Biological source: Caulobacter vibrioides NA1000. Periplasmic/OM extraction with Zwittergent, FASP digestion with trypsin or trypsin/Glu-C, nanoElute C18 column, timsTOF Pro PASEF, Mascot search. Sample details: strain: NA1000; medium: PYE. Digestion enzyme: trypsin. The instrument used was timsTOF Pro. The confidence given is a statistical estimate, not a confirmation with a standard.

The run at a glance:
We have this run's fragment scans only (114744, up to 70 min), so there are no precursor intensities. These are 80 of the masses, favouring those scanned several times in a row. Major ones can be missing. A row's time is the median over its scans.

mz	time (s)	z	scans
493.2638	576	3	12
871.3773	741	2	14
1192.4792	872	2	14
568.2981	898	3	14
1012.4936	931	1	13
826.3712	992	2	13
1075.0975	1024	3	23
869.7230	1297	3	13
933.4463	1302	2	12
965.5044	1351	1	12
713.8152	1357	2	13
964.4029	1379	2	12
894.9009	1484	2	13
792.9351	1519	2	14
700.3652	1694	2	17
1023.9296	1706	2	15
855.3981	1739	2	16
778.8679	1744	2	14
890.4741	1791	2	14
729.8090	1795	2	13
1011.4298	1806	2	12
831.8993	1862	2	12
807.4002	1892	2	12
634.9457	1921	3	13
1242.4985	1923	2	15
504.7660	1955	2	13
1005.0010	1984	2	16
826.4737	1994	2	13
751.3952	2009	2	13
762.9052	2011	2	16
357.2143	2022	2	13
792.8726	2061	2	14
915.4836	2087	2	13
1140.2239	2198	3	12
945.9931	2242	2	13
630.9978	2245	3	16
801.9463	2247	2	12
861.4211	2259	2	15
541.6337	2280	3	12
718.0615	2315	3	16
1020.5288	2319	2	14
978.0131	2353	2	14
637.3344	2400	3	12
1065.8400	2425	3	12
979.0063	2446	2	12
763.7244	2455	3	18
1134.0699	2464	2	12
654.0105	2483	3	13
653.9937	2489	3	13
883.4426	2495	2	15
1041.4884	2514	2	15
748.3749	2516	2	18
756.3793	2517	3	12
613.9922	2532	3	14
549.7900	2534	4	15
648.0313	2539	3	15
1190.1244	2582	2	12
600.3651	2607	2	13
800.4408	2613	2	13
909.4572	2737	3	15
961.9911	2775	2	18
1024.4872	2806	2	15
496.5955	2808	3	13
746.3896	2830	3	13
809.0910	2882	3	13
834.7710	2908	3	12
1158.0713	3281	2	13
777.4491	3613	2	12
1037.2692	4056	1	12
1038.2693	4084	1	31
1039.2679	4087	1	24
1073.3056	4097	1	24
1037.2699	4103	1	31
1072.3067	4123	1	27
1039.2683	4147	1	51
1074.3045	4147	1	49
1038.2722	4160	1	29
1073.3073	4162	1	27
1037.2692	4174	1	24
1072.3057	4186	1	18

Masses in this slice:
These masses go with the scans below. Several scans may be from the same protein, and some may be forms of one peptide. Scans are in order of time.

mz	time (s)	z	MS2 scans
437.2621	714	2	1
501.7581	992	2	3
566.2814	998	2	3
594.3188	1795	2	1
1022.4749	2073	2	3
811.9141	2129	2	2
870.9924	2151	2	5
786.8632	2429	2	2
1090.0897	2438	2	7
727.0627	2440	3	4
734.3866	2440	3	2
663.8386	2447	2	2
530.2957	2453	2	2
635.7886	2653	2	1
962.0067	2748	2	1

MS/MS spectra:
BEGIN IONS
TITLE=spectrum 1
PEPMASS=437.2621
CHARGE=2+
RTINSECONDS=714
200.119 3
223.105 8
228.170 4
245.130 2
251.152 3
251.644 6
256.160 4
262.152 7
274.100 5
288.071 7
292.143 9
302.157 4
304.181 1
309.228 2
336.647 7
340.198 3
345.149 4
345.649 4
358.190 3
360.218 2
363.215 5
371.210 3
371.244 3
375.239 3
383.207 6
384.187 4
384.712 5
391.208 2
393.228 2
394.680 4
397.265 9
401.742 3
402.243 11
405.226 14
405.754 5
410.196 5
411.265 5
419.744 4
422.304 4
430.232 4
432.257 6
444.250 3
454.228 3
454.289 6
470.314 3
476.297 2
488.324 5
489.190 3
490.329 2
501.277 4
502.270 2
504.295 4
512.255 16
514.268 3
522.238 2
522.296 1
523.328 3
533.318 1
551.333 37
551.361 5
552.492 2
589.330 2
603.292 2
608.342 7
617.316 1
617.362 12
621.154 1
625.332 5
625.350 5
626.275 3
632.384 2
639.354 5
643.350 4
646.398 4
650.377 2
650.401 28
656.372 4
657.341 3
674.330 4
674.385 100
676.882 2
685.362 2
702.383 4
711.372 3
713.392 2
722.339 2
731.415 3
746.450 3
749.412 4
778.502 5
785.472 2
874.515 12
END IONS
Peak annotations: 262.152 -> y2, 375.239 -> y3, 393.228 -> y7-17(2+), 401.742 -> y7(2+), 470.314 -> y4-18, 488.324 -> y4, 617.362 -> y5, 656.372 -> y6-18, 674.385 -> y6
Peptide call: AKGELISR - firm, 99%

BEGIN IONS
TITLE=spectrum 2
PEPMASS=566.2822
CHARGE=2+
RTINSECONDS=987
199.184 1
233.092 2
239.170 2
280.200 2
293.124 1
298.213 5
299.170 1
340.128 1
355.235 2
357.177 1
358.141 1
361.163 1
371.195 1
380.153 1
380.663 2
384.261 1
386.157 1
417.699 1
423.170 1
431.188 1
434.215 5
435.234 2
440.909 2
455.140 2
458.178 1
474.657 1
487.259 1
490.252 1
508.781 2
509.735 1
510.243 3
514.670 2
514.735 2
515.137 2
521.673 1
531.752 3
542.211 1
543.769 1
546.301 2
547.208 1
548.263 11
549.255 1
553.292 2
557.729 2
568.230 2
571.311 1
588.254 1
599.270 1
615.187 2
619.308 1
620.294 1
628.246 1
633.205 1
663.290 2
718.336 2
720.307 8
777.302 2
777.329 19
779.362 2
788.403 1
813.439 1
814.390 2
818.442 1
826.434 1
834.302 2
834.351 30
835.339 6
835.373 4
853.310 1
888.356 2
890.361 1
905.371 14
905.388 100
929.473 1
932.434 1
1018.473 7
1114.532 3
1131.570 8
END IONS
Peak annotations: 199.184 -> a2, 280.200 -> b3-18, 298.213 -> b3, 299.170 -> internal-IAGG, 355.235 -> b4, 434.215 -> y3, 509.735 -> y10(2+), 548.263 -> y4, 663.290 -> y5, 720.307 -> y6, 777.329 -> y7, 834.351 -> y8, 888.356 -> y9-17, 905.388 -> y9, 1018.473 -> y10
Peptide call: LIAGGGDNC(cam)VR - firm, 99%

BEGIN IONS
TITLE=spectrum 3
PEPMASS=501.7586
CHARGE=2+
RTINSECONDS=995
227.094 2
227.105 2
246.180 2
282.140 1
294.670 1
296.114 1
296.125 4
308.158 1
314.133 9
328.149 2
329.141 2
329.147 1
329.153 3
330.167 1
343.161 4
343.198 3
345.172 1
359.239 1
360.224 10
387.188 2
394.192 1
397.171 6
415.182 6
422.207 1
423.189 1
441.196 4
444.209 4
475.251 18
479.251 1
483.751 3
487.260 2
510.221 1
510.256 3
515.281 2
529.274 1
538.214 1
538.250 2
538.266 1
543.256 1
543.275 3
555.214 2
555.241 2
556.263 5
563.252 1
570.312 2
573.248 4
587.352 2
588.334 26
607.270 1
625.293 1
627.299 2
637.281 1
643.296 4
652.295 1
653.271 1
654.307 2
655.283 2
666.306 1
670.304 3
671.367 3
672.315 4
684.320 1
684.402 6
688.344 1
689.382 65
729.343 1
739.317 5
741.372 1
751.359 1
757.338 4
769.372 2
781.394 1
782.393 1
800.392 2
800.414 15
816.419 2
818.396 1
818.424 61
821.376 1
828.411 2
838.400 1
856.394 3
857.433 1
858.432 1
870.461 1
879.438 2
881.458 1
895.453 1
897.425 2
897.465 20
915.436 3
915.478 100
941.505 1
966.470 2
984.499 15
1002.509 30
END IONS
Peak annotations: 227.105 -> internal-PE, 246.180 -> y2, 294.670 -> y5(2+), 296.125 -> b3-18, 314.133 -> b3, 328.149 -> internal-PET, 329.147 -> internal-DNV, 330.167 -> internal-TLD, 343.161 -> internal-LDN, 343.198 -> y3-17, 360.224 -> y3, 387.188 -> a4, 397.171 -> b4-18, 415.182 -> b4, 444.209 -> internal-TLDN, 475.251 -> y4, 510.256 -> b5-18, 556.263 -> internal-PETLD, 588.334 -> y5, 643.296 -> b6, 670.304 -> internal-PETLDN, 671.367 -> y6-18, 689.382 -> y6, 729.343 -> a7, 739.317 -> b7-18, 757.338 -> b7, 800.414 -> y7-18, 818.424 -> y7, 828.411 -> a8, 838.400 -> b8-18, 856.394 -> b8, 897.465 -> y8-18, 915.478 -> y8, 1002.509 -> precursor
Peptide call: SPETLDNVK - firm, 99%

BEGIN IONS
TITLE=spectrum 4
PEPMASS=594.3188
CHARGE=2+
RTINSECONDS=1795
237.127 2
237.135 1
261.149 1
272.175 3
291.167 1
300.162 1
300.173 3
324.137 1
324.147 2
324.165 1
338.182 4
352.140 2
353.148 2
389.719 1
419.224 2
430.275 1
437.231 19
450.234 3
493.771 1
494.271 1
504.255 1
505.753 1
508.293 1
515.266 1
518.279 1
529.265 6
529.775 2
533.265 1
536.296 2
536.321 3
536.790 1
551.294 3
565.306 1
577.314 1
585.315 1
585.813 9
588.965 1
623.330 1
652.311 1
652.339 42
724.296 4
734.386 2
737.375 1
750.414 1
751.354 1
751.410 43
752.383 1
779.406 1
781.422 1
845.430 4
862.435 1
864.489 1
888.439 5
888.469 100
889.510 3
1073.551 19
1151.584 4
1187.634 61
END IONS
Peak annotations: 237.135 -> internal-HV, 272.175 -> a2, 300.173 -> b2, 324.147 -> internal-WH, 324.165 -> internal-HVS, 338.182 -> y2, 419.224 -> b3-18, 437.231 -> b3, 518.279 -> b4-18, 529.265 -> y8-17(2+), 536.296 -> b4, 565.306 -> y4, 585.315 -> precursor-18(2+), 585.813 -> precursor-17(2+), 623.330 -> b5, 652.339 -> y5, 734.386 -> y6-17, 737.375 -> b6, 751.410 -> y6, 888.469 -> y7, 1187.634 -> precursor
Peptide call: LWHVSNIYR - firm, 99%

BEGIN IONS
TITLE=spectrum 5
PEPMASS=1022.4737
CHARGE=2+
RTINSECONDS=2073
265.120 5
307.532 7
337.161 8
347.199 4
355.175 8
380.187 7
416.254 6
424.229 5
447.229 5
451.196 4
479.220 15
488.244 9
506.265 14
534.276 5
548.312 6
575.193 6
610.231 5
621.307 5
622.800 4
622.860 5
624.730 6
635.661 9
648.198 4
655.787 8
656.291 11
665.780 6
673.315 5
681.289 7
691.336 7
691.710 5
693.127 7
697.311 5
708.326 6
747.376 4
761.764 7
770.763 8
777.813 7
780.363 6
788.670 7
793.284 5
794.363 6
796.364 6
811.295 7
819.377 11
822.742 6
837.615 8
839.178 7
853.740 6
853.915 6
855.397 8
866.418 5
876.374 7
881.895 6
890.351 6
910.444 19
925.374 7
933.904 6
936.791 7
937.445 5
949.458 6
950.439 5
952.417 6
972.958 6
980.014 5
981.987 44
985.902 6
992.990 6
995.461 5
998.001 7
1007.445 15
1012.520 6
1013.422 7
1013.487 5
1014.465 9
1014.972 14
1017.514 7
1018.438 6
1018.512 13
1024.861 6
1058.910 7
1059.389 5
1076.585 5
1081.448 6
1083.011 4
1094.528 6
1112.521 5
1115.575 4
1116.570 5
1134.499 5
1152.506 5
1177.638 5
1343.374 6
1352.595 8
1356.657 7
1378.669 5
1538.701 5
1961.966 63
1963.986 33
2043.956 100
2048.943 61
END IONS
Peak annotations: 265.120 -> b2, 488.244 -> b5-18, 506.265 -> b5, 691.336 -> b7, 747.376 -> y7, 819.377 -> y16(2+), 881.895 -> y18-17(2+), 910.444 -> y8, 950.439 -> b10, 1013.487 -> precursor-18(2+), 1094.528 -> y10, 1134.499 -> b12, 1538.701 -> y15, 2043.956 -> precursor
Peptide call: TYAAVNASGN(deam)PSYVDGFGPR - speculative, 20%; TYAAVN(deam)ASGNPSYVDGFGPR - speculative, 15%
Positional isomers that this scan does not fully resolve.

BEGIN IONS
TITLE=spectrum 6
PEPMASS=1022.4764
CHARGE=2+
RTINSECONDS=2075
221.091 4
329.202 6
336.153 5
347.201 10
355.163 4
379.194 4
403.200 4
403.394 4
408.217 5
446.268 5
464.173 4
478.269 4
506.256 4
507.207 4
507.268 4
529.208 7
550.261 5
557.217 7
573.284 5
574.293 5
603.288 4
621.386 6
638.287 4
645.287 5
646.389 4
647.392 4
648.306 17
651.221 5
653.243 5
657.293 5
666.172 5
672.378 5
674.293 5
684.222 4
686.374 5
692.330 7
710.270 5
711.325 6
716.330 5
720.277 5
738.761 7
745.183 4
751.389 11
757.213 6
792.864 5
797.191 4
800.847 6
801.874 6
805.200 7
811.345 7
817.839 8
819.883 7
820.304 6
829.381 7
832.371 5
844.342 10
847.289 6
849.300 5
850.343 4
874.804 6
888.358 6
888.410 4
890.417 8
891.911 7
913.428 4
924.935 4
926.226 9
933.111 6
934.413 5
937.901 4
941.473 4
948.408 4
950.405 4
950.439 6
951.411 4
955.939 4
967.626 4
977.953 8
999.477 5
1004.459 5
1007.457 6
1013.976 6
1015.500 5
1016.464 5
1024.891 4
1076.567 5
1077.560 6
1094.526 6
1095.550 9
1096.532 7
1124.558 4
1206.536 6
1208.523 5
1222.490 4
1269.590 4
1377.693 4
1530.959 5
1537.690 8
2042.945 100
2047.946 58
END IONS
Peak annotations: nothing assigned
Peptide call: not identified

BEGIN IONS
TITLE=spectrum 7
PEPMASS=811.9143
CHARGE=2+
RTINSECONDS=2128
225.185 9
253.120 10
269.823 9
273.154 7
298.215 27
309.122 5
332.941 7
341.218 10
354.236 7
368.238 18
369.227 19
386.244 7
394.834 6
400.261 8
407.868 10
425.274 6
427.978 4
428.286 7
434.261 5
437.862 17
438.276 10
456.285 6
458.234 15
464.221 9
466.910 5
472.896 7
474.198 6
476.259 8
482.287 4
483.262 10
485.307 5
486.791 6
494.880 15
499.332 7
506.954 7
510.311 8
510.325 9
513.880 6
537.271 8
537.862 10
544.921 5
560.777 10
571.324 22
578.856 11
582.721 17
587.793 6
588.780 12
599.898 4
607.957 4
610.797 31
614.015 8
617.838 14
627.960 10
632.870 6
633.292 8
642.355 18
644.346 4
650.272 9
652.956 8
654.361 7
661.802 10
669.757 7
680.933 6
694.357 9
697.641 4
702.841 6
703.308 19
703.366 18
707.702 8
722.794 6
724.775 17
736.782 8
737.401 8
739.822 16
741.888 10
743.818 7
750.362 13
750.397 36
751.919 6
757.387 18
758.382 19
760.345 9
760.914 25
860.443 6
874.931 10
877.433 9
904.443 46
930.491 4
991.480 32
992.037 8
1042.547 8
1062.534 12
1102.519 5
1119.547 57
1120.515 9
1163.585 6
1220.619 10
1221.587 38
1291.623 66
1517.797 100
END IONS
Peak annotations: nothing assigned
Peptide call: unknown

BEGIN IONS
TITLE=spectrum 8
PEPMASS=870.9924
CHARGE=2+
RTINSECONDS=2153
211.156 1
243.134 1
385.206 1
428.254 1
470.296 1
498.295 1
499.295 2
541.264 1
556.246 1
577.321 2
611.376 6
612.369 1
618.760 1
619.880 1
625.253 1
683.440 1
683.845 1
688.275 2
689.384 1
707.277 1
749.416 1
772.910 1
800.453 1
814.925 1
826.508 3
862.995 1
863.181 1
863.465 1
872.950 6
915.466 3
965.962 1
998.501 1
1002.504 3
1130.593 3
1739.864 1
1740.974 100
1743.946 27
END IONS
Peak annotations: 385.206 -> b4, 470.296 -> a5, 498.295 -> b5, 577.321 -> b11(2+), 611.376 -> b6, 689.384 -> y6, 826.508 -> b8, 915.466 -> y8, 1002.504 -> y9, 1130.593 -> y10, 1740.974 -> precursor
Peptide call: AALEIIKSPETLDNVK - good, 90%

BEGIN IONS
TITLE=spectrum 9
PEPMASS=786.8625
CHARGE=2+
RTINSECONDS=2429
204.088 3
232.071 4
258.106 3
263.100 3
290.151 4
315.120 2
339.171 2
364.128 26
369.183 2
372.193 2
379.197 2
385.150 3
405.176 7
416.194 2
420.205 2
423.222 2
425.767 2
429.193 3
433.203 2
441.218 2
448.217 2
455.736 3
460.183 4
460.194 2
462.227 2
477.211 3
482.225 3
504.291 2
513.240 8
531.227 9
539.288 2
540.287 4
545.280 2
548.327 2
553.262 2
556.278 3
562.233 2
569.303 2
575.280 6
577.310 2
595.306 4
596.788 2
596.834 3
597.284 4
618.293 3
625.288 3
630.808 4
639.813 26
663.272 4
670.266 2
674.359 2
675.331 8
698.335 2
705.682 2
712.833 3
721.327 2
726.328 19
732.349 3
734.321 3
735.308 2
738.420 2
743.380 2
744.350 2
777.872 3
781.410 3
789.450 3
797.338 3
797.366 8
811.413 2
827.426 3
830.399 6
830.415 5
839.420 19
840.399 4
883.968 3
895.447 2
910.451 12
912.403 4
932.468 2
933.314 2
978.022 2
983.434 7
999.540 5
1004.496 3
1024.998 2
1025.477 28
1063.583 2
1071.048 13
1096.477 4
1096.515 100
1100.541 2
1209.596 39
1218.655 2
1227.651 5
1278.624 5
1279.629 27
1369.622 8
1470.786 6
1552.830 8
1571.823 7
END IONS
Peak annotations: 258.106 -> internal-EQ, 364.128 -> y3, 416.194 -> internal-ALC(cam)A, 429.193 -> internal-ELAD, 460.183 -> y4-17, 477.211 -> y4, 531.227 -> y5-17, 597.284 -> b5, 663.272 -> y6, 698.335 -> a6, 726.328 -> b6, 734.321 -> y7, 811.413 -> a7, 839.420 -> b7, 910.451 -> b8, 1025.477 -> b9, 1096.515 -> b10, 1209.596 -> b11, 1369.622 -> b12
Peptide call: IPEQEELADALC(cam)AN - firm, 98%

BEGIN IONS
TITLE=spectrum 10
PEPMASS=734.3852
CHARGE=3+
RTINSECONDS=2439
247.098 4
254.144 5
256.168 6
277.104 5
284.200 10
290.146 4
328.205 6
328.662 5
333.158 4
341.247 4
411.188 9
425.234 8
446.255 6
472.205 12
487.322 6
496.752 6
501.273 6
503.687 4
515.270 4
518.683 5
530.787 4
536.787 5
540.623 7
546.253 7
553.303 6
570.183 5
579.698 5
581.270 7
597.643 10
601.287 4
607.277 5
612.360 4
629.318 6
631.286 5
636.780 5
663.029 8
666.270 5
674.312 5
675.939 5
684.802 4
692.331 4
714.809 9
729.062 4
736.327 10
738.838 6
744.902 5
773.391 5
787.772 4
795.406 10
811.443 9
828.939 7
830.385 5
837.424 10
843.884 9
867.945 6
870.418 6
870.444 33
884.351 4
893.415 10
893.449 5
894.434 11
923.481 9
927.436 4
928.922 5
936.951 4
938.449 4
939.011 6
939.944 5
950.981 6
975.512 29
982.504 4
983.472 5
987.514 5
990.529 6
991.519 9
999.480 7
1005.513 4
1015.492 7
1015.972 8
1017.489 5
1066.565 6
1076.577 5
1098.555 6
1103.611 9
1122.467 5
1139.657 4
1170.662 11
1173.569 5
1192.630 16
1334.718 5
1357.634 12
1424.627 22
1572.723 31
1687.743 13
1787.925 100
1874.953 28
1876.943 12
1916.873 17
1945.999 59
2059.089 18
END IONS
Peak annotations: nothing assigned
Peptide call: not identified

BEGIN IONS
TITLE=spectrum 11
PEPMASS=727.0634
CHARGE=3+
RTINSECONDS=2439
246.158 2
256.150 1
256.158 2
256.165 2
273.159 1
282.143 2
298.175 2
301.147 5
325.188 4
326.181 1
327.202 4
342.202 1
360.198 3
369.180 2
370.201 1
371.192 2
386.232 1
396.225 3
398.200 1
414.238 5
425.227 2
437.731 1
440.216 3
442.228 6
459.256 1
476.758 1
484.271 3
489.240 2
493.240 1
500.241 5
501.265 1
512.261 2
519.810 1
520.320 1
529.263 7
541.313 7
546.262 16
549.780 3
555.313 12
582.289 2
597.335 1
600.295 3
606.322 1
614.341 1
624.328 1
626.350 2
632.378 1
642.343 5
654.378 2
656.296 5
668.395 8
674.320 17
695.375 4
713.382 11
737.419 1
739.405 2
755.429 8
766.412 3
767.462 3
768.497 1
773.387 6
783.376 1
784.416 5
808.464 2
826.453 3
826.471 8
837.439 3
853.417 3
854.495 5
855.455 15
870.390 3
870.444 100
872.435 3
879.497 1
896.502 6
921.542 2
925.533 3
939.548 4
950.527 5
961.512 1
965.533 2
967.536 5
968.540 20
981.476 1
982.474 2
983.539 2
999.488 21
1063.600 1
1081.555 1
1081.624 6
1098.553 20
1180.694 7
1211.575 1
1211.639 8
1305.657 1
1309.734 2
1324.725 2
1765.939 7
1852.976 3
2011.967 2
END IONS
Peak annotations: 246.158 -> y2, 256.165 -> b3, 325.188 -> internal-PVQ, 327.202 -> b4, 342.202 -> internal-IVE, 360.198 -> y4, 371.192 -> internal-PTTA, 396.225 -> b5-18, 414.238 -> b5, 442.228 -> internal-PTTAA, 489.240 -> y5, 500.241 -> y10(2+), 546.262 -> y6, 549.780 -> y11(2+), 555.313 -> internal-PTTAAI, 606.322 -> y12(2+), 674.320 -> y7, 695.375 -> b8-18, 713.382 -> b8, 766.412 -> b9-18, 773.387 -> y8, 784.416 -> b9, 837.439 -> b10-18, 853.417 -> y9-17, 855.455 -> b10, 870.444 -> y9, 950.527 -> b11-18, 968.540 -> b11, 981.476 -> y10-18, 982.474 -> y10-18+i, 999.488 -> y10, 1081.624 -> b12, 1098.553 -> y11, 1180.694 -> b13, 1211.639 -> y12, 1309.734 -> b14, 1324.725 -> y13, 1765.939 -> y18, 1852.976 -> y19
Peptide call: AAIASPTTAAIIVEPVQGEGGAR - firm, 99%

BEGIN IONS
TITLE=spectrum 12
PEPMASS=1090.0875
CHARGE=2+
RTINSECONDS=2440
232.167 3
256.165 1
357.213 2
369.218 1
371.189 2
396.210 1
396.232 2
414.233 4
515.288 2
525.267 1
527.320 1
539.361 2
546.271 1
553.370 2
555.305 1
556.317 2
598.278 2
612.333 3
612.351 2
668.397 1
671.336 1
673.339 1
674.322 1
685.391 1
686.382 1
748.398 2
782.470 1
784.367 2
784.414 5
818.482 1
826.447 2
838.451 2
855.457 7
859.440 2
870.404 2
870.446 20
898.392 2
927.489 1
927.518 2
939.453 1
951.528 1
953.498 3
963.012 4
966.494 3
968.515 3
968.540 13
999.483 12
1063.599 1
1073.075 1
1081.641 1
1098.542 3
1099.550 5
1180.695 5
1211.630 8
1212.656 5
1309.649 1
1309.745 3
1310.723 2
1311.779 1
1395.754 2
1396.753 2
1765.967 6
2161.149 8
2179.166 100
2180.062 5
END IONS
Same neutral mass as scan 11, in a different charge state and at about the same time. Shared peaks include that scan's b14, y6, y7, y9, y10, y11, y12 and y18.
Peak annotations: 256.165 -> b3, 357.213 -> internal-TAAI, 414.233 -> b5, 546.271 -> y6, 612.333 -> b7, 674.322 -> y7, 784.414 -> b9, 826.447 -> y17-17(2+), 855.457 -> b10, 870.446 -> y9, 953.498 -> y20-18(2+), 968.540 -> b11, 999.483 -> y10, 1063.599 -> b12-18, 1081.641 -> b12, 1098.542 -> y11, 1180.695 -> b13, 1211.630 -> y12, 1309.745 -> b14, 1395.754 -> y14, 1396.753 -> y14+i, 1765.967 -> y18, 2179.166 -> precursor
Peptide call: AAIASPTTAAIIVEPVQGEGGAR - firm, 99%

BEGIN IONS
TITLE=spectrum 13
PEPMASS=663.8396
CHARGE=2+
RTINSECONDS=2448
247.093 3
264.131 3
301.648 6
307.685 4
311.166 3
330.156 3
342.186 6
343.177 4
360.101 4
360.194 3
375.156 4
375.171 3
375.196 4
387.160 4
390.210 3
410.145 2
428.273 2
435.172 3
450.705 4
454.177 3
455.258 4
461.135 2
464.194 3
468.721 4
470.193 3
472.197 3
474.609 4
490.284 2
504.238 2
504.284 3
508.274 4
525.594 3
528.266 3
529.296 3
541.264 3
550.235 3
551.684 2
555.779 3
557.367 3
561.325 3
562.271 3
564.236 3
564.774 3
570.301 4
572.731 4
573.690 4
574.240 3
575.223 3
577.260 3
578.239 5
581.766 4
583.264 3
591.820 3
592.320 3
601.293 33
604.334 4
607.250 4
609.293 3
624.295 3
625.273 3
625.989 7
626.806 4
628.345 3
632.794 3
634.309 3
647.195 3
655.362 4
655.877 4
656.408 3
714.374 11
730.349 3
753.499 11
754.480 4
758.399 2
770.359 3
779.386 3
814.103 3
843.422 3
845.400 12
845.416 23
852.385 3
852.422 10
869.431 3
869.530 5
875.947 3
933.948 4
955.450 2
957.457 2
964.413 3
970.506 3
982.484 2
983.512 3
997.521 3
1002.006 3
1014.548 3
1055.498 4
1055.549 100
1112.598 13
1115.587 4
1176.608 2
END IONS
Peak annotations: 375.196 -> y3, 504.238 -> y4, 601.293 -> y5, 714.374 -> y6, 845.416 -> y7, 1055.549 -> y9
Peptide call: DGVPIMLPEEAR - firm, 99%

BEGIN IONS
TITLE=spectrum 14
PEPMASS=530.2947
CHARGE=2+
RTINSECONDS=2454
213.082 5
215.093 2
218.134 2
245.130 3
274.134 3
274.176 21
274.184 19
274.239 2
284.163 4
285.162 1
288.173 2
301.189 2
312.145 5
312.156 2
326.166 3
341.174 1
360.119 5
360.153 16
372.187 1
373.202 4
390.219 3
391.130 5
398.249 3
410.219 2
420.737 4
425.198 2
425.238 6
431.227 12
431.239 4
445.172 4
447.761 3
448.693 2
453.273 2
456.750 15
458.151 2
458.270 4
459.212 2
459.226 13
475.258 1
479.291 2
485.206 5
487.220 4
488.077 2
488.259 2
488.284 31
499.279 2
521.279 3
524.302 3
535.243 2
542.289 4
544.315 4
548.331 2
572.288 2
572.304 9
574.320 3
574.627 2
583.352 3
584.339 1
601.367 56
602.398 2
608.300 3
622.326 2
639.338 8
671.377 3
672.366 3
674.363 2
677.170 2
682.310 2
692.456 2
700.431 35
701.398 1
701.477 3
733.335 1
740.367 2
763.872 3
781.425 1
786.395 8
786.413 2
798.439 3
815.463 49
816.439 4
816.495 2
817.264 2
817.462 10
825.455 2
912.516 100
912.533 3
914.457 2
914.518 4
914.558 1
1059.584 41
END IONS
Peak annotations: 245.130 -> b2, 274.184 -> y2, 301.189 -> y5(2+), 312.156 -> internal-PDV, 360.153 -> b3, 372.187 -> y3-17, 425.238 -> internal-PDVI, 431.227 -> a4, 447.761 -> y8-18(2+), 459.226 -> b4, 488.284 -> y4, 544.315 -> a5, 572.304 -> b5, 583.352 -> y5-18, 584.339 -> y5-17, 601.367 -> y5, 639.338 -> internal-PDVIVD, 671.377 -> b6, 700.431 -> y6, 786.395 -> b7, 798.439 -> y7-17, 815.463 -> y7, 912.516 -> y8, 1059.584 -> precursor
Peptide call: FPDVIVDVR - firm, 99%

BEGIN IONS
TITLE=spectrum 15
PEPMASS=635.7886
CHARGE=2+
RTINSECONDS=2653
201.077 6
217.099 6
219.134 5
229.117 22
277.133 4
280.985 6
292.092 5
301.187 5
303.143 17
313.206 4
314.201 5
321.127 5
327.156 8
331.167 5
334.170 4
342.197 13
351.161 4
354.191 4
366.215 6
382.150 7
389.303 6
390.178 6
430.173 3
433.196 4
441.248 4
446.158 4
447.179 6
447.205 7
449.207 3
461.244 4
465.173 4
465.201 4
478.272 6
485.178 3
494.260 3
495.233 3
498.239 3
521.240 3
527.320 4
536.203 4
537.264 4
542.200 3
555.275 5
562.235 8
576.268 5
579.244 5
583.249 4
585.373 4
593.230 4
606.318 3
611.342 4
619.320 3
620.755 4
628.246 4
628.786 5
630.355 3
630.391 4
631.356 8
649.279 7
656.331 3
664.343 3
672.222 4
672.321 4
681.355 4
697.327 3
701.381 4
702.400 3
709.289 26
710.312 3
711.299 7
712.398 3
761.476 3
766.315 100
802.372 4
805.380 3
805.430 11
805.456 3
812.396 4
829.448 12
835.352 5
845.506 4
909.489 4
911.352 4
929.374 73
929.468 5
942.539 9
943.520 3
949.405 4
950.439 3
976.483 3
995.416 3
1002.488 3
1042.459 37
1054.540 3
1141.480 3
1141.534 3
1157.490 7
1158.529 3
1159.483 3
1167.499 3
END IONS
Peak annotations: 229.117 -> b2, 303.143 -> y2, 314.201 -> a3, 342.197 -> b3, 390.178 -> y3, 447.205 -> y4, 465.201 -> y8(2+), 562.235 -> y5, 579.244 -> y10(2+), 709.289 -> y6, 766.315 -> y7, 911.352 -> y8-18, 929.374 -> y8, 950.439 -> b9-18, 1042.459 -> y9, 1157.490 -> y10
Peptide call: IDIYGFDGSFH - firm, 99%

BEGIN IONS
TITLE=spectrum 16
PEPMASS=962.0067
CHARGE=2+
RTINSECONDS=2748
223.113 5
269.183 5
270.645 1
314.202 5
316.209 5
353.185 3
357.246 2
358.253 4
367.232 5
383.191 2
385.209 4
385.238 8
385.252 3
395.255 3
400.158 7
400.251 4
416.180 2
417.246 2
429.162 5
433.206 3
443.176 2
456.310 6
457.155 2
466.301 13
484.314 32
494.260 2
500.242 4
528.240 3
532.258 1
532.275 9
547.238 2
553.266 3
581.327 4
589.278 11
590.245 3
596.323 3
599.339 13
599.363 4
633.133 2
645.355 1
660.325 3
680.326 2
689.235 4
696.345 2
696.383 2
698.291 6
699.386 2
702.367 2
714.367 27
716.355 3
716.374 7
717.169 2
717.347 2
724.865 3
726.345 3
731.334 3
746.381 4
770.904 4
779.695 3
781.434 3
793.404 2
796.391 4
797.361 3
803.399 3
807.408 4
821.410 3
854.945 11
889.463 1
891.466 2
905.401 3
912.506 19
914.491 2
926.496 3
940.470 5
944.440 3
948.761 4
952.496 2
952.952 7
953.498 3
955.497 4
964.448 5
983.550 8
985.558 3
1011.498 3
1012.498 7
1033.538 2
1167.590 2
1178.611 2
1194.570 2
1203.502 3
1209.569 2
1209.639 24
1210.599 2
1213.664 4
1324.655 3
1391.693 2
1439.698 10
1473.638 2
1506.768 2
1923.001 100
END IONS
Peak annotations: 314.202 -> b3, 357.246 -> a4, 367.232 -> b4-18, 385.209 -> internal-VAVD, 385.238 -> b4, 417.246 -> y3, 457.155 -> internal-DDPE, 466.301 -> b5-18, 484.314 -> b5, 494.260 -> internal-PEAPV, 532.275 -> y4, 581.327 -> b6-18, 596.323 -> y11-18(2+), 599.339 -> b6, 645.355 -> y5, 696.345 -> b7-18, 714.367 -> b7, 793.404 -> b8-18, 796.391 -> y15-18(2+), 854.945 -> y16(2+), 912.506 -> y8, 940.470 -> b9, 953.498 -> precursor-17(2+), 983.550 -> y9, 1011.498 -> b10, 1209.639 -> y11, 1324.655 -> y12, 1439.698 -> y13, 1506.768 -> b15, 1923.001 -> precursor
Peptide call: TLVAVDDPEAPVALDELR - firm, 99%

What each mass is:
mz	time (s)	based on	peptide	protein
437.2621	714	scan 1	AKGELISR	CCNA_00107
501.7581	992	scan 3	SPETLDNVK	argD2
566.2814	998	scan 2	LIAGGGDNC(cam)VR	argD2
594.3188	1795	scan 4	LWHVSNIYR	argD2
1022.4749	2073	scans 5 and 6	TYAAVNASGN(deam)PSYVDGFGPR (only a guess)	argD2, if the peptide is right
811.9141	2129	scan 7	unlabelled	-
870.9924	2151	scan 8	AALEIIKSPETLDNVK	argD2
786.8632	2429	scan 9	IPEQEELADALC(cam)AN	argD2
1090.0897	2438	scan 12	AAIASPTTAAIIVEPVQGEGGAR	argD2
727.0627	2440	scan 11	AAIASPTTAAIIVEPVQGEGGAR	argD2
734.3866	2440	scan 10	unlabelled	-
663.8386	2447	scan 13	DGVPIMLPEEAR	CCNA_00107
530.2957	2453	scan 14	FPDVIVDVR	argD2
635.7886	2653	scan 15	IDIYGFDGSFH	argD2
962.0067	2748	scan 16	TLVAVDDPEAPVALDELR	sigT

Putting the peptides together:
- Scans 1 and 13: 2 peptides of UPF0434 protein CCNA_00107 (CCNA_00107, B8GXJ8). These scans cover residues 33-40 and 50-61 of its 65 residues.
- Scans 2, 3, 4, 8, 9, 11, 12, 14 and 15: 8 peptides of Acetylornithine aminotransferase 2 (argD2, Q9A652). These scans cover residues 71-93, 129-139, 178-200, 296-311, 328-336 and 363-373 of its 405 residues. Scan 5 may belong here too.